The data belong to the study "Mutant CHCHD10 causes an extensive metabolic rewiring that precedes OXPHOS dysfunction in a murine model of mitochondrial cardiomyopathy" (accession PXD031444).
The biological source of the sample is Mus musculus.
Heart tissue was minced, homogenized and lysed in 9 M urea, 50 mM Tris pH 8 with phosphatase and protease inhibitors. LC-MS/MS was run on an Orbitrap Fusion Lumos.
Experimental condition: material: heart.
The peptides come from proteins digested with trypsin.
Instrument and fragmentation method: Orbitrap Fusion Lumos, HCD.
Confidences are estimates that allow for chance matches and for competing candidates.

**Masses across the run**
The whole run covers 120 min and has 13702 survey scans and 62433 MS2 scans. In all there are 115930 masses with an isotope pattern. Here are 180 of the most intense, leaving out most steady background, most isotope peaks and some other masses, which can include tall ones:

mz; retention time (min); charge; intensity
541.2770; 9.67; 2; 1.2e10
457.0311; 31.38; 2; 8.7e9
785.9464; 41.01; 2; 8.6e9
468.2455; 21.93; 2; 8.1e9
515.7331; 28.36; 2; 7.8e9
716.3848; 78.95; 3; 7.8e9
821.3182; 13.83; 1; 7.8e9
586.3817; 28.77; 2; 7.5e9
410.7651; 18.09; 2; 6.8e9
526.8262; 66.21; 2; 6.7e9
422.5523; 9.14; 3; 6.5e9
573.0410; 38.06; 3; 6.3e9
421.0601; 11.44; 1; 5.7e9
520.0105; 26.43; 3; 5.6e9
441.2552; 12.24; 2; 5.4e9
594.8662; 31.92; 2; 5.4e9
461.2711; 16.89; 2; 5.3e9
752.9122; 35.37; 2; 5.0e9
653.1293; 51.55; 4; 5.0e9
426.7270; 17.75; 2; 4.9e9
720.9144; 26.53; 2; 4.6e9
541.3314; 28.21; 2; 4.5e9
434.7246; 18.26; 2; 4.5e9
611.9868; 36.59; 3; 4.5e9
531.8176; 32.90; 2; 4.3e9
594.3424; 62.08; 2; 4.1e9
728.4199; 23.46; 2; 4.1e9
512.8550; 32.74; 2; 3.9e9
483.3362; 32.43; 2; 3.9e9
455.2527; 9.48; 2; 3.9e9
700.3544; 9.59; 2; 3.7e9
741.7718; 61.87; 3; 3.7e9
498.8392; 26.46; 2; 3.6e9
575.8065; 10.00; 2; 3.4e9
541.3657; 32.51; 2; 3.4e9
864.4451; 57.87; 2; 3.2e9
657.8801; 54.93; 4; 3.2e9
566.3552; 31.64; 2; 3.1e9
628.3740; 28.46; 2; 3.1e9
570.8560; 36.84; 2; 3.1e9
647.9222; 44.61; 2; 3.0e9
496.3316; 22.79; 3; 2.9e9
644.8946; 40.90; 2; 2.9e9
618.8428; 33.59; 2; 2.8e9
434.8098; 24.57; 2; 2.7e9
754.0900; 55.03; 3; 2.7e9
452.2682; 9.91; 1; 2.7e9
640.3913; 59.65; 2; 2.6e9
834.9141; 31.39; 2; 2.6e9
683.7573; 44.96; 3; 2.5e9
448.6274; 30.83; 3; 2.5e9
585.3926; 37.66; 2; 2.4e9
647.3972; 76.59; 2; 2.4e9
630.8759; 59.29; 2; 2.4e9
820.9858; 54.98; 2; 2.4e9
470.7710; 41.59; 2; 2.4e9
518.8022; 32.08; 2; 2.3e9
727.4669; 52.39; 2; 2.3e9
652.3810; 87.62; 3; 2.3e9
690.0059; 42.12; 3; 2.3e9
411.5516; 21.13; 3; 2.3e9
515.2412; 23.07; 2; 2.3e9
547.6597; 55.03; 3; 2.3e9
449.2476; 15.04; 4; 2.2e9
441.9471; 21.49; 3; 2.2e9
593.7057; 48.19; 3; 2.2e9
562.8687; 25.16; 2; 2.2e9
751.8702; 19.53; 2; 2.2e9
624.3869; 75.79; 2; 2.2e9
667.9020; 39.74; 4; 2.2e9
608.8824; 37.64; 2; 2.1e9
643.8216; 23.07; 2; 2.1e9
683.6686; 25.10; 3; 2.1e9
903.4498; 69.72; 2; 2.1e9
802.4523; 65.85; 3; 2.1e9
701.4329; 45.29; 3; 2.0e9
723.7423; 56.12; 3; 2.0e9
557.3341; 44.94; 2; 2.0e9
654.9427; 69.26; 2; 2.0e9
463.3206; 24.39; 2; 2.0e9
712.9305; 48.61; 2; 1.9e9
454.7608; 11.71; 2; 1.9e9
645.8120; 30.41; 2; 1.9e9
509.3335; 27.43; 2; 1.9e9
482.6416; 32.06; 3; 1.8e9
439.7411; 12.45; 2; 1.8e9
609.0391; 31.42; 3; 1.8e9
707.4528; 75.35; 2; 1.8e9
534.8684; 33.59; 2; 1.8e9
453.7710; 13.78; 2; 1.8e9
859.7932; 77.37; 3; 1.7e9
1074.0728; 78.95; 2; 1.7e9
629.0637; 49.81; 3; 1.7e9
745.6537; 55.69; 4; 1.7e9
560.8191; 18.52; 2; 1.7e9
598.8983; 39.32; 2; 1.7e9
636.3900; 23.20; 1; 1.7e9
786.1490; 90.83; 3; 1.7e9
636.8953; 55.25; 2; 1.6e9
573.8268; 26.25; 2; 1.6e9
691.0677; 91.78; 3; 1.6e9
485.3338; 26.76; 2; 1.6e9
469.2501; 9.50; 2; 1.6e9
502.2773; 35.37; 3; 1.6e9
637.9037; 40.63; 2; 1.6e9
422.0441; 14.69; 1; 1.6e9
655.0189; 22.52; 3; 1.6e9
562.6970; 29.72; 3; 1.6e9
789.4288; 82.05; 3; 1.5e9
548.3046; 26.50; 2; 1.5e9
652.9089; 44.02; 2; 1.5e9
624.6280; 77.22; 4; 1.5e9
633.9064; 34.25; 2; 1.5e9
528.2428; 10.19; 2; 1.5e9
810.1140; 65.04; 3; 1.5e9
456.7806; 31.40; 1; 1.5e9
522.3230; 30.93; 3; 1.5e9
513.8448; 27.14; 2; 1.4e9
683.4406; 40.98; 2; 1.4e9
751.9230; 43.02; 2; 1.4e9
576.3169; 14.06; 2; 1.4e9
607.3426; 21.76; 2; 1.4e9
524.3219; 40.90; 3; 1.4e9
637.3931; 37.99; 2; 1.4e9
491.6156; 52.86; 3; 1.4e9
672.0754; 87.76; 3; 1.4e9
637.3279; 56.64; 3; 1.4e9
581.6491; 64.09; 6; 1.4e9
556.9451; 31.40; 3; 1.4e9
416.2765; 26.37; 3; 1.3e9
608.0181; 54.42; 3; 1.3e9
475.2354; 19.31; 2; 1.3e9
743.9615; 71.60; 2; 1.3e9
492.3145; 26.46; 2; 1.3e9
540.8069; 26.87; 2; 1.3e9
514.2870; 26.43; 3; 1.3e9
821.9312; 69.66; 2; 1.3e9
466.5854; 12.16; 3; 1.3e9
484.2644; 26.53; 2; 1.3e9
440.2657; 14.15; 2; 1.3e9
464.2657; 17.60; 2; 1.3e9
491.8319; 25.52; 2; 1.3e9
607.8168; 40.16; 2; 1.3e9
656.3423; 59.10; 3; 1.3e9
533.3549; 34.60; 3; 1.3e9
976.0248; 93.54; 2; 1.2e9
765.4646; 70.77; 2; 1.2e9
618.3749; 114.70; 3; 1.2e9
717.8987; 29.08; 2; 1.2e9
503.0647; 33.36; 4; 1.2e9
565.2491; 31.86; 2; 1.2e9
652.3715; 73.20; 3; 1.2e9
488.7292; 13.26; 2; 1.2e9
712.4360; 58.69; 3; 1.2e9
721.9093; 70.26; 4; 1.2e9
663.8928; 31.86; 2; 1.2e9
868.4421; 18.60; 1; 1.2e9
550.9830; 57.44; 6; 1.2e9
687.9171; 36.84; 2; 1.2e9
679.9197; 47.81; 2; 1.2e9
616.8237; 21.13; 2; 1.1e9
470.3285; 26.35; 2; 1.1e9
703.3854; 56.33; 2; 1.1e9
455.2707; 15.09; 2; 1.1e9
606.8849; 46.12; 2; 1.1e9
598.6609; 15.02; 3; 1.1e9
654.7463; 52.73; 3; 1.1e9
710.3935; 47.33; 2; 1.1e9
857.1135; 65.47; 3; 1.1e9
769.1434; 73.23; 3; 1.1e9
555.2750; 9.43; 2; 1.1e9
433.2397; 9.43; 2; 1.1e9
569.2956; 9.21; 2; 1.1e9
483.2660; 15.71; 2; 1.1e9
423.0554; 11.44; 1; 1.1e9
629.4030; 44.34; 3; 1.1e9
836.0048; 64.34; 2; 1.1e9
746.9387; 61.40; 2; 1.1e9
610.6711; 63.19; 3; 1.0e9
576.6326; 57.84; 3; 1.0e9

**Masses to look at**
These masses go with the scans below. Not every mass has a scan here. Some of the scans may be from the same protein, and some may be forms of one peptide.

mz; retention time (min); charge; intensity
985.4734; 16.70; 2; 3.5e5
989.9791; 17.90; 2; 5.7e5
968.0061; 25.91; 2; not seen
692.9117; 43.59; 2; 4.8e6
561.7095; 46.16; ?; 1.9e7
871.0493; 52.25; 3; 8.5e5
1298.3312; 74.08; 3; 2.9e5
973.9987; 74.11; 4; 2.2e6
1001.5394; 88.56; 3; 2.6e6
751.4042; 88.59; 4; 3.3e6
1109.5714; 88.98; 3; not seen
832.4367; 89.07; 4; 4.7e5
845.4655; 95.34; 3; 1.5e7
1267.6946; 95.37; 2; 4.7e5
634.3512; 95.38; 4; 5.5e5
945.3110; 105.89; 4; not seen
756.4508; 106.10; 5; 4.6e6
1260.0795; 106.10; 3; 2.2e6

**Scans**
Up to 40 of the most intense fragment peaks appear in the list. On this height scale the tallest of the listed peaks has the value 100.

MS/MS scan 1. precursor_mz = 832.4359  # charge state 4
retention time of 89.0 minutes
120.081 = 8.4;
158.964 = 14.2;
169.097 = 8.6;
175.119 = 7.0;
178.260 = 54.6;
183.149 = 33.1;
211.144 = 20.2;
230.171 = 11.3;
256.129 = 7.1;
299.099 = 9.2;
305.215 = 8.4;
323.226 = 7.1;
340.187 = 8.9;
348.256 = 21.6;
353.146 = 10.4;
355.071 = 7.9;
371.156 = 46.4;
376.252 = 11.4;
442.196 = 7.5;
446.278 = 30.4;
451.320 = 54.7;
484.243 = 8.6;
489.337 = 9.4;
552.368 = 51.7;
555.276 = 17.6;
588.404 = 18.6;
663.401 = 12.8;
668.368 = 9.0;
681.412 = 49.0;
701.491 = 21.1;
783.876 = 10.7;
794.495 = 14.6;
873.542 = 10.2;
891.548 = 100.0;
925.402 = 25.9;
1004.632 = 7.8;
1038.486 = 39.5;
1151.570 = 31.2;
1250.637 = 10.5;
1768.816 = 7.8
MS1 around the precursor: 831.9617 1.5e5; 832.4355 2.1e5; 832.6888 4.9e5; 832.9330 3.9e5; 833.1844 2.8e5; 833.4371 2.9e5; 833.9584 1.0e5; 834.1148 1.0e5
ID: NADLHSGTELIVDNSMAPASDLALPLETK(tmtpro)
Est. probability: 90%
Also possible: n/a
From: Microtubule-associated protein 4 (Map4, P27546)
Fragment ions:
169.097: internal AP
183.149: internal LP-CO
211.144: internal LP
256.129: internal PAS
305.215: intact tag
340.187: internal PLE
371.156: internal PASD
446.278: y5(2+)
451.320: y1
484.243: internal PASDL
552.368: y2
555.276: internal PASDLA
663.401: y3-H2O
681.412: y3
783.876: b15(2+)
794.495: y4
873.542: y5-H2O
891.548: y5
925.402: b9
1004.632: y6
1038.486: b10
1151.570: b11
1250.637: b12
1768.816: b17

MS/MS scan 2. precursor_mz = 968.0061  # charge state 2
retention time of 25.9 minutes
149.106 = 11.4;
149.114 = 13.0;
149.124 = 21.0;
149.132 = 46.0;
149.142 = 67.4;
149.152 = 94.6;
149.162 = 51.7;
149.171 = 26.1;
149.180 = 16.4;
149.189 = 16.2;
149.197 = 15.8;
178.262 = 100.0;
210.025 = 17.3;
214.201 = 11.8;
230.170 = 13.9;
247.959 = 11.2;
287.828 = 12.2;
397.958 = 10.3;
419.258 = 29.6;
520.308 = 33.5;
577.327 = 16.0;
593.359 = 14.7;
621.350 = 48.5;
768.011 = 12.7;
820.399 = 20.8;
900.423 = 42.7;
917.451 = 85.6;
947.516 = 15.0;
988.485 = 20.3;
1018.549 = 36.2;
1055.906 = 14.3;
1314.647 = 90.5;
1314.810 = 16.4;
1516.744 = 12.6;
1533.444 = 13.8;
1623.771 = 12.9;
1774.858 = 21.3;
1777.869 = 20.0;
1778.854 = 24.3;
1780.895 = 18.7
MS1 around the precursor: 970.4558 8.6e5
ID: (tmtpro)-NTTPTGAAPPAGMTSTR
Est. probability: 90%
Also possible: n/a
From: Microtubule-associated protein 4 (Map4, P27546)
Fragment ions:
419.258: b1
520.308: b2
593.359: a3
621.350: b3
820.399: y8
900.423: y9-NH3
917.451: y9
947.516: b7
988.485: y10
1018.549: b8
1314.647: y14
1516.744: y16

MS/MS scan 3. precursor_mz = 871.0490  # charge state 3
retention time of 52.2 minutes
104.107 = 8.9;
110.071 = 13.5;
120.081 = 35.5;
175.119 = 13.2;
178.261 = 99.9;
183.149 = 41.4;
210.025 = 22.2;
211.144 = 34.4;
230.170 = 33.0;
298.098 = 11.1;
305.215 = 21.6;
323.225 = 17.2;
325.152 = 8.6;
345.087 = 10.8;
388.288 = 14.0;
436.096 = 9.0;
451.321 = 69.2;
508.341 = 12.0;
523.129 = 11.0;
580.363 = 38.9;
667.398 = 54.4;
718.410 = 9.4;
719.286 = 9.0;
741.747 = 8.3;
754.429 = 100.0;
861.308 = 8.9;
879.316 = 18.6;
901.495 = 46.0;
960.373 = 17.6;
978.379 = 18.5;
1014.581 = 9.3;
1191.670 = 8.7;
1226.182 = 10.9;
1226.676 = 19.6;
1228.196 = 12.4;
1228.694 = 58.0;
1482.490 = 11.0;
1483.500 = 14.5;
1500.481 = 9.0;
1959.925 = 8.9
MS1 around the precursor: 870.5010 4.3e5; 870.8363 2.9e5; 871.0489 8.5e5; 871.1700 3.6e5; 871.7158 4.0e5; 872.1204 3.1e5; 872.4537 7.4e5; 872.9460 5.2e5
ID: ETGMYHC(cam)VC(cam)C(cam)DSPLFSSEK(tmtpro)
Est. probability: 99%
Also possible: n/a
From: Methionine-R-sulfoxide reductase B2, mitochondrial (Msrb2, Q78J03)
Fragment ions:
110.071: imm H
120.081: imm F
183.149: internal PL-CO
211.144: internal PL
298.098: internal HC(cam)
305.215: intact tag
436.096: internal C(cam)C(cam)D
451.321: y1
523.129: internal C(cam)C(cam)DS
580.363: y2
667.398: y3
719.286: b6
741.747: b12-H2O(2+)
754.429: y4
861.308: b7-H2O
879.316: b7
901.495: y5
960.373: b8-H2O
978.379: b8
1014.581: y6
1482.490: b12-H2O
1483.500: b12-H2O+i

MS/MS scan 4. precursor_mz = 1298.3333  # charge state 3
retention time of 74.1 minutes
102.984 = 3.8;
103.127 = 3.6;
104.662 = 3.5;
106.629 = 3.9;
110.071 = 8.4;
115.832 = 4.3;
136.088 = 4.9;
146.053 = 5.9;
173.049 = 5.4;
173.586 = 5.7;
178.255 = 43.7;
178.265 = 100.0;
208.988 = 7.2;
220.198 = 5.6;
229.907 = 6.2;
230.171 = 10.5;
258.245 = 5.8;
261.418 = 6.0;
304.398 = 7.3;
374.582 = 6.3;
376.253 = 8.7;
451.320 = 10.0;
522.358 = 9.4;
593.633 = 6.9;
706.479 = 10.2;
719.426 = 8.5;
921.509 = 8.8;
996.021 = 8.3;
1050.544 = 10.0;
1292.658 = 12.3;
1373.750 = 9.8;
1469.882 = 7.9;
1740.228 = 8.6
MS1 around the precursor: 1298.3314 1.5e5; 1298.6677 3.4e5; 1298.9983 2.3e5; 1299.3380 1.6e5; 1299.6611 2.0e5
ID: (tmtpro)-ALETMAEQTTDVVHSPSTDTTPGPDTEAALAK(tmtpro)
Est. probability: 90%
Also possible: n/a
From: Microtubule-associated protein 4 (Map4, P27546)
Fragment ions:
110.071: imm H
376.253: b1
451.320: y1
522.358: y2
706.479: y4
719.426: b4
921.509: b6
1050.544: b7
1292.658: p-NH3(3+)
1373.750: y11

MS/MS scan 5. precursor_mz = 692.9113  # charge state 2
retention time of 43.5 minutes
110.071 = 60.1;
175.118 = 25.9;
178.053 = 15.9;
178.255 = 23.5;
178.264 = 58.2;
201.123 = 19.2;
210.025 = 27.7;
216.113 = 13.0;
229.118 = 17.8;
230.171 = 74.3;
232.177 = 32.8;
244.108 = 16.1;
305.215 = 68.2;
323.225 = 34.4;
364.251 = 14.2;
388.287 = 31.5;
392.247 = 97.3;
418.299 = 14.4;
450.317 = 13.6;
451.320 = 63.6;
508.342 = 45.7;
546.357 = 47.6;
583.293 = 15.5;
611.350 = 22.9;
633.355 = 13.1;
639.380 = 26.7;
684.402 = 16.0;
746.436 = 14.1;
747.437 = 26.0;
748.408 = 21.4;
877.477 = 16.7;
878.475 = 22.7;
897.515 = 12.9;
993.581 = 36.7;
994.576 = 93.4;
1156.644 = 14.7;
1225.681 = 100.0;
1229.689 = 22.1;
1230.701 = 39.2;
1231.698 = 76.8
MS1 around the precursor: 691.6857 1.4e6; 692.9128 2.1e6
ID: (tmtpro)-SPSGLMGK(tmtpro)
Est. probability: 98%
Also possible: n/a
From: a variant or close relative of Microtubule-associated protein 4 (Map4, P27546)
Fragment ions:
305.215: intact tag
364.251: a1
392.247: b1
451.320: y1
508.342: y2
633.355: b4
639.380: y3
684.402: p-NH3(2+)
746.436: b5
877.477: b6
993.581: y7

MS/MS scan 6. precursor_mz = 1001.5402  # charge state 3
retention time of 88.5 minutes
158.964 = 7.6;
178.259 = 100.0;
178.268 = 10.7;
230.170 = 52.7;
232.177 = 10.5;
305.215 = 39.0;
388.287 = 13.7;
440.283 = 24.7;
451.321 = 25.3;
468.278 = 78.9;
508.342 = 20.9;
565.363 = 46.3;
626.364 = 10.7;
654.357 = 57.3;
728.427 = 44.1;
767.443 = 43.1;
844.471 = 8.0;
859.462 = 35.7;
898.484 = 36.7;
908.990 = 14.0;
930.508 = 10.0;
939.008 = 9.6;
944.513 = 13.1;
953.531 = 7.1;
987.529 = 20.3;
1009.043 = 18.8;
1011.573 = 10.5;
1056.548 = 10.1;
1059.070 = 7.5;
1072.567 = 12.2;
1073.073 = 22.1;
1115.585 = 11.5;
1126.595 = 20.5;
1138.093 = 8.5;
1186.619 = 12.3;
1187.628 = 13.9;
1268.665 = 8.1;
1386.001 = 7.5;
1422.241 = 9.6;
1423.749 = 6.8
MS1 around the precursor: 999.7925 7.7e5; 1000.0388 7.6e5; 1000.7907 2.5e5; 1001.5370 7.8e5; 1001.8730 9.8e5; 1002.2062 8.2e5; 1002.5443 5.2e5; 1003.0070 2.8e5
ID: (tmtpro)-YWLMLDEK(tmtpro)EAQQMYGGK(tmtpro)
Est. probability: 99%
Also possible: n/a
From: Prostaglandin E synthase 2 (Ptges2, Q8BWM0)
Fragment ions:
305.215: intact tag
440.283: a1
451.321: y1
468.278: b1
508.342: y2
565.363: y3
626.364: a2
654.357: b2
728.427: y4
767.443: b3
844.471: b8(2+)
859.462: y5
898.484: b4
908.990: b9(2+)
939.008: y11(2+)
944.513: b10(2+)
987.529: y6
1011.573: b5
1072.567: b12(2+)
1073.073: b12(2+)+i
1115.585: y7
1126.595: b6
1138.093: b13(2+)
1186.619: y8
1187.628: y8+i

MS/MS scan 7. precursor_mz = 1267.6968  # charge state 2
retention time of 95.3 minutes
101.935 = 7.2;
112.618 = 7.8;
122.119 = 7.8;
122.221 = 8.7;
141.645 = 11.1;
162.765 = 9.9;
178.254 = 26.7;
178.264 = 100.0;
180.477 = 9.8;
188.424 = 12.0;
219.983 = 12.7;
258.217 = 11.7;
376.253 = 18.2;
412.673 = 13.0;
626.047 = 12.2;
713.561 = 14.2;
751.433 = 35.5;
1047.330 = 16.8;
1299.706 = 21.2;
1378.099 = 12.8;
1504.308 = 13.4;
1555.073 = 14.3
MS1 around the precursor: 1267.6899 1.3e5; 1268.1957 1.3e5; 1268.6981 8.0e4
ID: (tmtpro)-AFLDFHSLPYQVVEVNPVR
Est. probability: 60%
Also possible: another sequence or form (40%)
From: Prostaglandin E synthase 2 (Ptges2, Q8BWM0), if the peptide is right
Fragment ions:
376.253: b1
751.433: b4
1299.706: y11

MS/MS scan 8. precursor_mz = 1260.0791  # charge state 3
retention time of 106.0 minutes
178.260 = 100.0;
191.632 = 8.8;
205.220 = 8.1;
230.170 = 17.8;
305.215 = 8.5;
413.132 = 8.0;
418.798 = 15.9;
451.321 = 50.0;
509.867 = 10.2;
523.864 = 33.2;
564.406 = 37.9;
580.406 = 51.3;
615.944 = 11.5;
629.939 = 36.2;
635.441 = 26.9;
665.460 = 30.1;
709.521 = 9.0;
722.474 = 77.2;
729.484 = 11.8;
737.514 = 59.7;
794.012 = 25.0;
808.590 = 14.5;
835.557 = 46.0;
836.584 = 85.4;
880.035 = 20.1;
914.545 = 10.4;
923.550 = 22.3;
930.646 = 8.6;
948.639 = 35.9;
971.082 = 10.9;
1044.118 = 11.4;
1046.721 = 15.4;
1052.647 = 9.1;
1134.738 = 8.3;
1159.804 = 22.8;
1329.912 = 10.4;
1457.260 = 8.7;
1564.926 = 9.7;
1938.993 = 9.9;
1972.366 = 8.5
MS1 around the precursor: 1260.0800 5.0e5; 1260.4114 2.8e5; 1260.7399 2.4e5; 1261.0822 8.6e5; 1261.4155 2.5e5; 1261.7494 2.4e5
ID: (tmtpro)-K(tmtpro)VPILVAQEGDSLQQLNDSSVIISALK(tmtpro)
Est. probability: 99%
Also possible: n/a
From: Prostaglandin E synthase 2 (Ptges2, Q8BWM0)
Fragment ions:
305.215: intact tag
418.798: b2(2+)
451.321: y1
523.864: b4(2+)
564.406: y2
580.406: b5(2+)
629.939: b6(2+)
635.441: y3
665.460: b7(2+)
709.521: a1
722.474: y4
729.484: b8(2+)
737.514: b1
794.012: b9(2+)
808.590: a2
835.557: y5
836.584: b2
880.035: b11(2+)
914.545: b12-H2O(2+)
923.550: b12(2+)
948.639: y6
971.082: b13-H2O(2+)
1044.118: b14(2+)
1046.721: b4
1134.738: y8
1159.804: b5
1329.912: b7

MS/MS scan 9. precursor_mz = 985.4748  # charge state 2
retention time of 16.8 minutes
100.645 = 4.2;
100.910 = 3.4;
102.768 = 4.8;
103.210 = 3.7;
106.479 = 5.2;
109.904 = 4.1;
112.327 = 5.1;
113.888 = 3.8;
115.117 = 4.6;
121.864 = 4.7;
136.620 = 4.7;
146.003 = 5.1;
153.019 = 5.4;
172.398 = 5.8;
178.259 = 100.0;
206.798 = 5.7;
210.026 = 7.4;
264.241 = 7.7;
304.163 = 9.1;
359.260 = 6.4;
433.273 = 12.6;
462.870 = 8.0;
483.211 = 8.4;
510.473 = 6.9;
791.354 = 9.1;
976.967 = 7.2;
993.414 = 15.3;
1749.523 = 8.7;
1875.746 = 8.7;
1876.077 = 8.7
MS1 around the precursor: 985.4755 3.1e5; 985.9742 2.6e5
ID: (tmtpro)-QTSQLDSDQETEER
Est. probability: 90%
Also possible: n/a
From: 12S rRNA N(4)-cytidine methyltransferase METTL15 (Mettl15, Q9DCL4)
Fragment ions:
304.163: y2
433.273: b1
791.354: y6
976.967: p-NH3(2+)
993.414: y8

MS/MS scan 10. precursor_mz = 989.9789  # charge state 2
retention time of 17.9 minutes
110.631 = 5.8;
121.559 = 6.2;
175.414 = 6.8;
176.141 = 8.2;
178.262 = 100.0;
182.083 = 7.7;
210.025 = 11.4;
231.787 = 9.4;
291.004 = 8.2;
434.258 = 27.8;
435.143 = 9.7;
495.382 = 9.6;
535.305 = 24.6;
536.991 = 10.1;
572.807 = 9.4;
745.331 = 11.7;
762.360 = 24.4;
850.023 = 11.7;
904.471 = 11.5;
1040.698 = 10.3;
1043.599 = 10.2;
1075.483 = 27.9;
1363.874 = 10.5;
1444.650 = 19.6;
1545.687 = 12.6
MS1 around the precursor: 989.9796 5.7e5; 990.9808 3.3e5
ID: (tmtpro)-ETPGSQPSEPC(cam)SGVSR
Est. probability: 90%
Also possible: n/a
From: Microtubule-associated protein 4 (Map4, P27546)
Fragment ions:
434.258: b1
535.305: b2
745.331: y7-NH3
762.360: y7
904.471: b6
1075.483: y10
1444.650: y14
1545.687: y15

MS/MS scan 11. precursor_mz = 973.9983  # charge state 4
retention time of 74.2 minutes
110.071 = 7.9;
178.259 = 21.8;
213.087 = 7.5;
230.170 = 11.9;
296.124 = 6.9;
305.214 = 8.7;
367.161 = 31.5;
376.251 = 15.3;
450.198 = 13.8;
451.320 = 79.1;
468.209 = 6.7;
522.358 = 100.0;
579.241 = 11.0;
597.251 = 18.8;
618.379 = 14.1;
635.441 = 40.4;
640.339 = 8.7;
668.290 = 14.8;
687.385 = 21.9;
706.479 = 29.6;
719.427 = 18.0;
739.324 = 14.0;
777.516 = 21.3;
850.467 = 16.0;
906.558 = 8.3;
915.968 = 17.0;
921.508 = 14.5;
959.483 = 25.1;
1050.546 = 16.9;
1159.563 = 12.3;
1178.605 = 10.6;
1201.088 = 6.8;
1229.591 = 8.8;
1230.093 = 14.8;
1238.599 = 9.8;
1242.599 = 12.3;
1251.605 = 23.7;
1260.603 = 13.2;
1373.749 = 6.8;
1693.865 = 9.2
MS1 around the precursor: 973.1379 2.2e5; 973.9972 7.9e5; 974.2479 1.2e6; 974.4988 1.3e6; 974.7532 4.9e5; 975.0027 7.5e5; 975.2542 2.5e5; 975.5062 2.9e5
The same neutral mass as scan 4, in a different charge state and at about the same time. Recurring here: scan 4's b1, b4, b6, b7, y1, y2, y4 and y11.
ID: (tmtpro)-ALETMAEQTTDVVHSPSTDTTPGPDTEAALAK(tmtpro)
Est. probability: 99%
Also possible: n/a
From: Microtubule-associated protein 4 (Map4, P27546)
Fragment ions:
110.071: imm H
213.087: internal PD
305.214: intact tag
367.161: internal PGPD
376.251: b1
451.320: y1
468.209: internal PGPDT
522.358: y2
597.251: internal PGPDTE
618.379: b3
635.441: y3
687.385: y11(2+)
706.479: y4
719.427: b4
777.516: y5
850.467: b5
906.558: y6
915.968: b14(2+)
921.508: b6
959.483: b15(2+)
1050.546: b7
1159.563: b19(2+)
1178.605: b8
1201.088: b20-H2O(2+)
1251.605: b21-H2O(2+)
1260.603: b21(2+)
1373.749: y11
1693.865: b13

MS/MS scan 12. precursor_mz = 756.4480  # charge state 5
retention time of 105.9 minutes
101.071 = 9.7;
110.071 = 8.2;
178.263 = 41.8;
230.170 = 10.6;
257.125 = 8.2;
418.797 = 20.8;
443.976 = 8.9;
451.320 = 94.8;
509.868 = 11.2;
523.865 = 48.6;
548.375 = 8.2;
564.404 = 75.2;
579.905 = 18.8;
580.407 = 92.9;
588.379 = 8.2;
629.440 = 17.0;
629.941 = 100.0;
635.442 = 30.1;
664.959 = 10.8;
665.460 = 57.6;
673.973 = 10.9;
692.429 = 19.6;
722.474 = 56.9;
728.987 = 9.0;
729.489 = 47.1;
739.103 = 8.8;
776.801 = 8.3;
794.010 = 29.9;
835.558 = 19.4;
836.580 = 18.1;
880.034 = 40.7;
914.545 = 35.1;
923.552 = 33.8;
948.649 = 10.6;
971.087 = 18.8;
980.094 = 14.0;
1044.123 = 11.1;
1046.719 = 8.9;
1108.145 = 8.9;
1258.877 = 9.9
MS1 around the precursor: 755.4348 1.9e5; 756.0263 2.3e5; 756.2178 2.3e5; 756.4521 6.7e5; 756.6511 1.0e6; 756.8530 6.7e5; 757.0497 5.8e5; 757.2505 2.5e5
Same neutral mass as scan 8, in a different charge state and at about the same time. The peaks in common include that scan's b12(2+), b14(2+), y1, y2, y3, y4, y5 and y6.
ID: (tmtpro)-K(tmtpro)VPILVAQEGDSLQQLNDSSVIISALK(tmtpro)
Est. probability: 99%
Also possible: n/a
From: Prostaglandin E synthase 2 (Ptges2, Q8BWM0)
Fragment ions:
101.071: imm Q
257.125: internal QQ
418.797: b2(2+)
451.320: y1
523.865: b4(2+)
564.404: y2
580.407: b5(2+)
629.941: b6(2+)
635.442: y3
665.460: b7(2+)
722.474: y4
729.489: b8(2+)
794.010: b9(2+)
835.558: y5
836.580: b2
880.034: b11(2+)
914.545: b12-H2O(2+)
923.552: b12(2+)
948.649: y6
971.087: b13-H2O(2+)
980.094: b13(2+)
1044.123: b14(2+)
1046.719: b4
1108.145: b15(2+)
1258.877: b6

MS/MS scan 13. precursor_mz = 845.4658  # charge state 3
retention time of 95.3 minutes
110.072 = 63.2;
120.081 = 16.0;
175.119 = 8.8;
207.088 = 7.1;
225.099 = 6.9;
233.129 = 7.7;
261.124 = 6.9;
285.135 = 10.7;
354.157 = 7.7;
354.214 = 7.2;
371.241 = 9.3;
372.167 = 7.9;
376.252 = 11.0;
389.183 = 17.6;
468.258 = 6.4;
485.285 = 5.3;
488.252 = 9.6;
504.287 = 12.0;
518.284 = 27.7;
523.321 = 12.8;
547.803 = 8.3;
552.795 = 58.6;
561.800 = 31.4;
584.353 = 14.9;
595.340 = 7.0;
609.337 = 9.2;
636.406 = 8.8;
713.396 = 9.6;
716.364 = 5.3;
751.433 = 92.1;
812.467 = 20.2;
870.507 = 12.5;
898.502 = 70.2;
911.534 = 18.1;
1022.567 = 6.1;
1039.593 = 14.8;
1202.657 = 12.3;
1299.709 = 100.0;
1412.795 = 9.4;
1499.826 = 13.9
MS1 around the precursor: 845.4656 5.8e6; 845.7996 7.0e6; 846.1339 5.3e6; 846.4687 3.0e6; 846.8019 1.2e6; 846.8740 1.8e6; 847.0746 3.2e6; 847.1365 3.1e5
ID: (tmtpro)-AFLDFHSLPYQVVEVNPVR
Est. probability: 99%
Also possible: n/a
From: Prostaglandin E synthase 2 (Ptges2, Q8BWM0)
Fragment ions:
110.072: imm H
120.081: imm F
175.119: y1
207.088: internal HS-H2O
225.099: internal HS
233.129: internal PY-CO
261.124: internal PY
285.135: internal FH
354.157: internal FHS-H2O
354.214: y3-NH3
371.241: y3
372.167: internal FHS
376.252: b1
389.183: internal PYQ
468.258: y4-NH3
485.285: y4
488.252: internal PYQV
518.284: b6(2+)
523.321: b2
552.795: b7-H2O(2+)
561.800: b7(2+)
584.353: y5
609.337: b8-H2O(2+)
636.406: b3
713.396: y6
716.364: internal PYQVVE
751.433: b4
812.467: y7
870.507: a5
898.502: b5
911.534: y8
1022.567: y9-NH3
1039.593: y9
1202.657: y10
1299.709: y11
1412.795: y12
1499.826: y13

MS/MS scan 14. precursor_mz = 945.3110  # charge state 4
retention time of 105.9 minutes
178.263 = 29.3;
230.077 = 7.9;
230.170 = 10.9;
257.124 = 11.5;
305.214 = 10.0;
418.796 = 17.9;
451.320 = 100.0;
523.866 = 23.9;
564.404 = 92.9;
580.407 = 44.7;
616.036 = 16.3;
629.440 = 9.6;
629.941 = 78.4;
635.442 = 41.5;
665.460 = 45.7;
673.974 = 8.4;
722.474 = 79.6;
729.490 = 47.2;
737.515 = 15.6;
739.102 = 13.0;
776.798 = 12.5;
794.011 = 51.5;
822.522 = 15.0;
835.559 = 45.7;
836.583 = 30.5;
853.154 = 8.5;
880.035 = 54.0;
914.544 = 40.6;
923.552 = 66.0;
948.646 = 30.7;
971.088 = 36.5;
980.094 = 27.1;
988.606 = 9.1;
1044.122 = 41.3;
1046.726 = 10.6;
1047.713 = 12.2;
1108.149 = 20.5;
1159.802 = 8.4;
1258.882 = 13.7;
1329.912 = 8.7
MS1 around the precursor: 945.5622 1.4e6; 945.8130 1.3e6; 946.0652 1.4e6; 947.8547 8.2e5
The same neutral mass as scan 8, in a different charge state and at about the same time. The peaks in common include scan 8's b12(2+), b14(2+), y1, y2, y3, y4, y5 and y6.
ID: (tmtpro)-K(tmtpro)VPILVAQEGDSLQQLNDSSVIISALK(tmtpro)
Est. probability: 99%
Also possible: n/a
From: Prostaglandin E synthase 2 (Ptges2, Q8BWM0)
Fragment ions:
230.077: internal ND
257.124: internal QQ
305.214: intact tag
418.796: b2(2+)
451.320: y1
523.866: b4(2+)
564.404: y2
580.407: b5(2+)
629.941: b6(2+)
635.442: y3
665.460: b7(2+)
722.474: y4
729.490: b8(2+)
737.515: b1
794.011: b9(2+)
822.522: b10(2+)
835.559: y5
836.583: b2
880.035: b11(2+)
914.544: b12-H2O(2+)
923.552: b12(2+)
948.646: y6
971.088: b13-H2O(2+)
980.094: b13(2+)
1044.122: b14(2+)
1046.726: b4
1047.713: y7
1108.149: b15(2+)
1159.802: b5
1258.882: b6
1329.912: b7

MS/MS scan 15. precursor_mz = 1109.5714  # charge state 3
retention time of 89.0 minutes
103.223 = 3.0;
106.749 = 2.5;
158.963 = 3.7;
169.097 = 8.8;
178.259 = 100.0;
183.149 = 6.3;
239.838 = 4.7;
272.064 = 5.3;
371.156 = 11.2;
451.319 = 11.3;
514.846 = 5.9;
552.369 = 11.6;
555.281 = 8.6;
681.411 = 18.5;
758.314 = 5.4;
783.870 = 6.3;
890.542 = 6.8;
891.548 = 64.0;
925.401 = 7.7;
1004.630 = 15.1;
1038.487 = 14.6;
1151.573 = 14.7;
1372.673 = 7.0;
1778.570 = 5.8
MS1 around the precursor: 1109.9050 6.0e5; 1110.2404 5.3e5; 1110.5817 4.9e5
The same neutral mass as scan 1, in a different charge state and at about the same time. Shared peaks include that scan's b10, b11, b15(2+), y1, y2, y3, y5 and y6.
ID: NADLHSGTELIVDNSMAPASDLALPLETK(tmtpro)
Est. probability: 90%
Also possible: n/a
From: Microtubule-associated protein 4 (Map4, P27546)
Fragment ions:
169.097: internal AP
371.156: internal PASD
451.319: y1
552.369: y2
555.281: internal PASDLA
681.411: y3
783.870: b15(2+)
891.548: y5
925.401: b9
1004.630: y6
1038.487: b10
1151.573: b11

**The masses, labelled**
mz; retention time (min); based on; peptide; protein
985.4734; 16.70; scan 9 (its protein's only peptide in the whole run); (tmtpro)-QTSQLDSDQETEER; Mettl15 (rests on one peptide)
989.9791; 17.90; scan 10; (tmtpro)-ETPGSQPSEPC(cam)SGVSR; Map4
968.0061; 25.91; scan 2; (tmtpro)-NTTPTGAAPPAGMTSTR; Map4
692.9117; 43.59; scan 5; (tmtpro)-SPSGLMGK(tmtpro); a variant or close relative of Map4
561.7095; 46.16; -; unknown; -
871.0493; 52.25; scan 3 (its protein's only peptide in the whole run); ETGMYHC(cam)VC(cam)C(cam)DSPLFSSEK(tmtpro); Msrb2 (rests on one peptide)
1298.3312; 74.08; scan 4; (tmtpro)-ALETMAEQTTDVVHSPSTDTTPGPDTEAALAK(tmtpro); Map4
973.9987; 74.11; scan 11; (tmtpro)-ALETMAEQTTDVVHSPSTDTTPGPDTEAALAK(tmtpro); Map4
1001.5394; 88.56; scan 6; (tmtpro)-YWLMLDEK(tmtpro)EAQQMYGGK(tmtpro); Ptges2
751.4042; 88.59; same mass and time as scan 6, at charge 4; (tmtpro)-YWLMLDEK(tmtpro)EAQQMYGGK(tmtpro); Ptges2
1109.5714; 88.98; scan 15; NADLHSGTELIVDNSMAPASDLALPLETK(tmtpro); Map4
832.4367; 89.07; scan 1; NADLHSGTELIVDNSMAPASDLALPLETK(tmtpro); Map4
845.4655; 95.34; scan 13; (tmtpro)-AFLDFHSLPYQVVEVNPVR; Ptges2
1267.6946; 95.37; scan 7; (tmtpro)-AFLDFHSLPYQVVEVNPVR (uncertain); Ptges2, if the peptide is right
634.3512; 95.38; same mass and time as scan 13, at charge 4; (tmtpro)-AFLDFHSLPYQVVEVNPVR; Ptges2
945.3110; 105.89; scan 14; (tmtpro)-K(tmtpro)VPILVAQEGDSLQQLNDSSVIISALK(tmtpro); Ptges2
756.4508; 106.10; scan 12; (tmtpro)-K(tmtpro)VPILVAQEGDSLQQLNDSSVIISALK(tmtpro); Ptges2
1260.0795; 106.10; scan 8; (tmtpro)-K(tmtpro)VPILVAQEGDSLQQLNDSSVIISALK(tmtpro); Ptges2

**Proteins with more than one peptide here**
- Scans 1, 2, 4, 5, 10, 11 and 15: 5 peptides of Microtubule-associated protein 4 (Map4, P27546) or of its close relatives.
- Scans 6, 8, 12, 13 and 14: 3 peptides of Prostaglandin E synthase 2 (Ptges2, Q8BWM0). These scans cover residues 117-135, 146-172 and 208-224 of its 384 residues. Scan 7 may belong here too.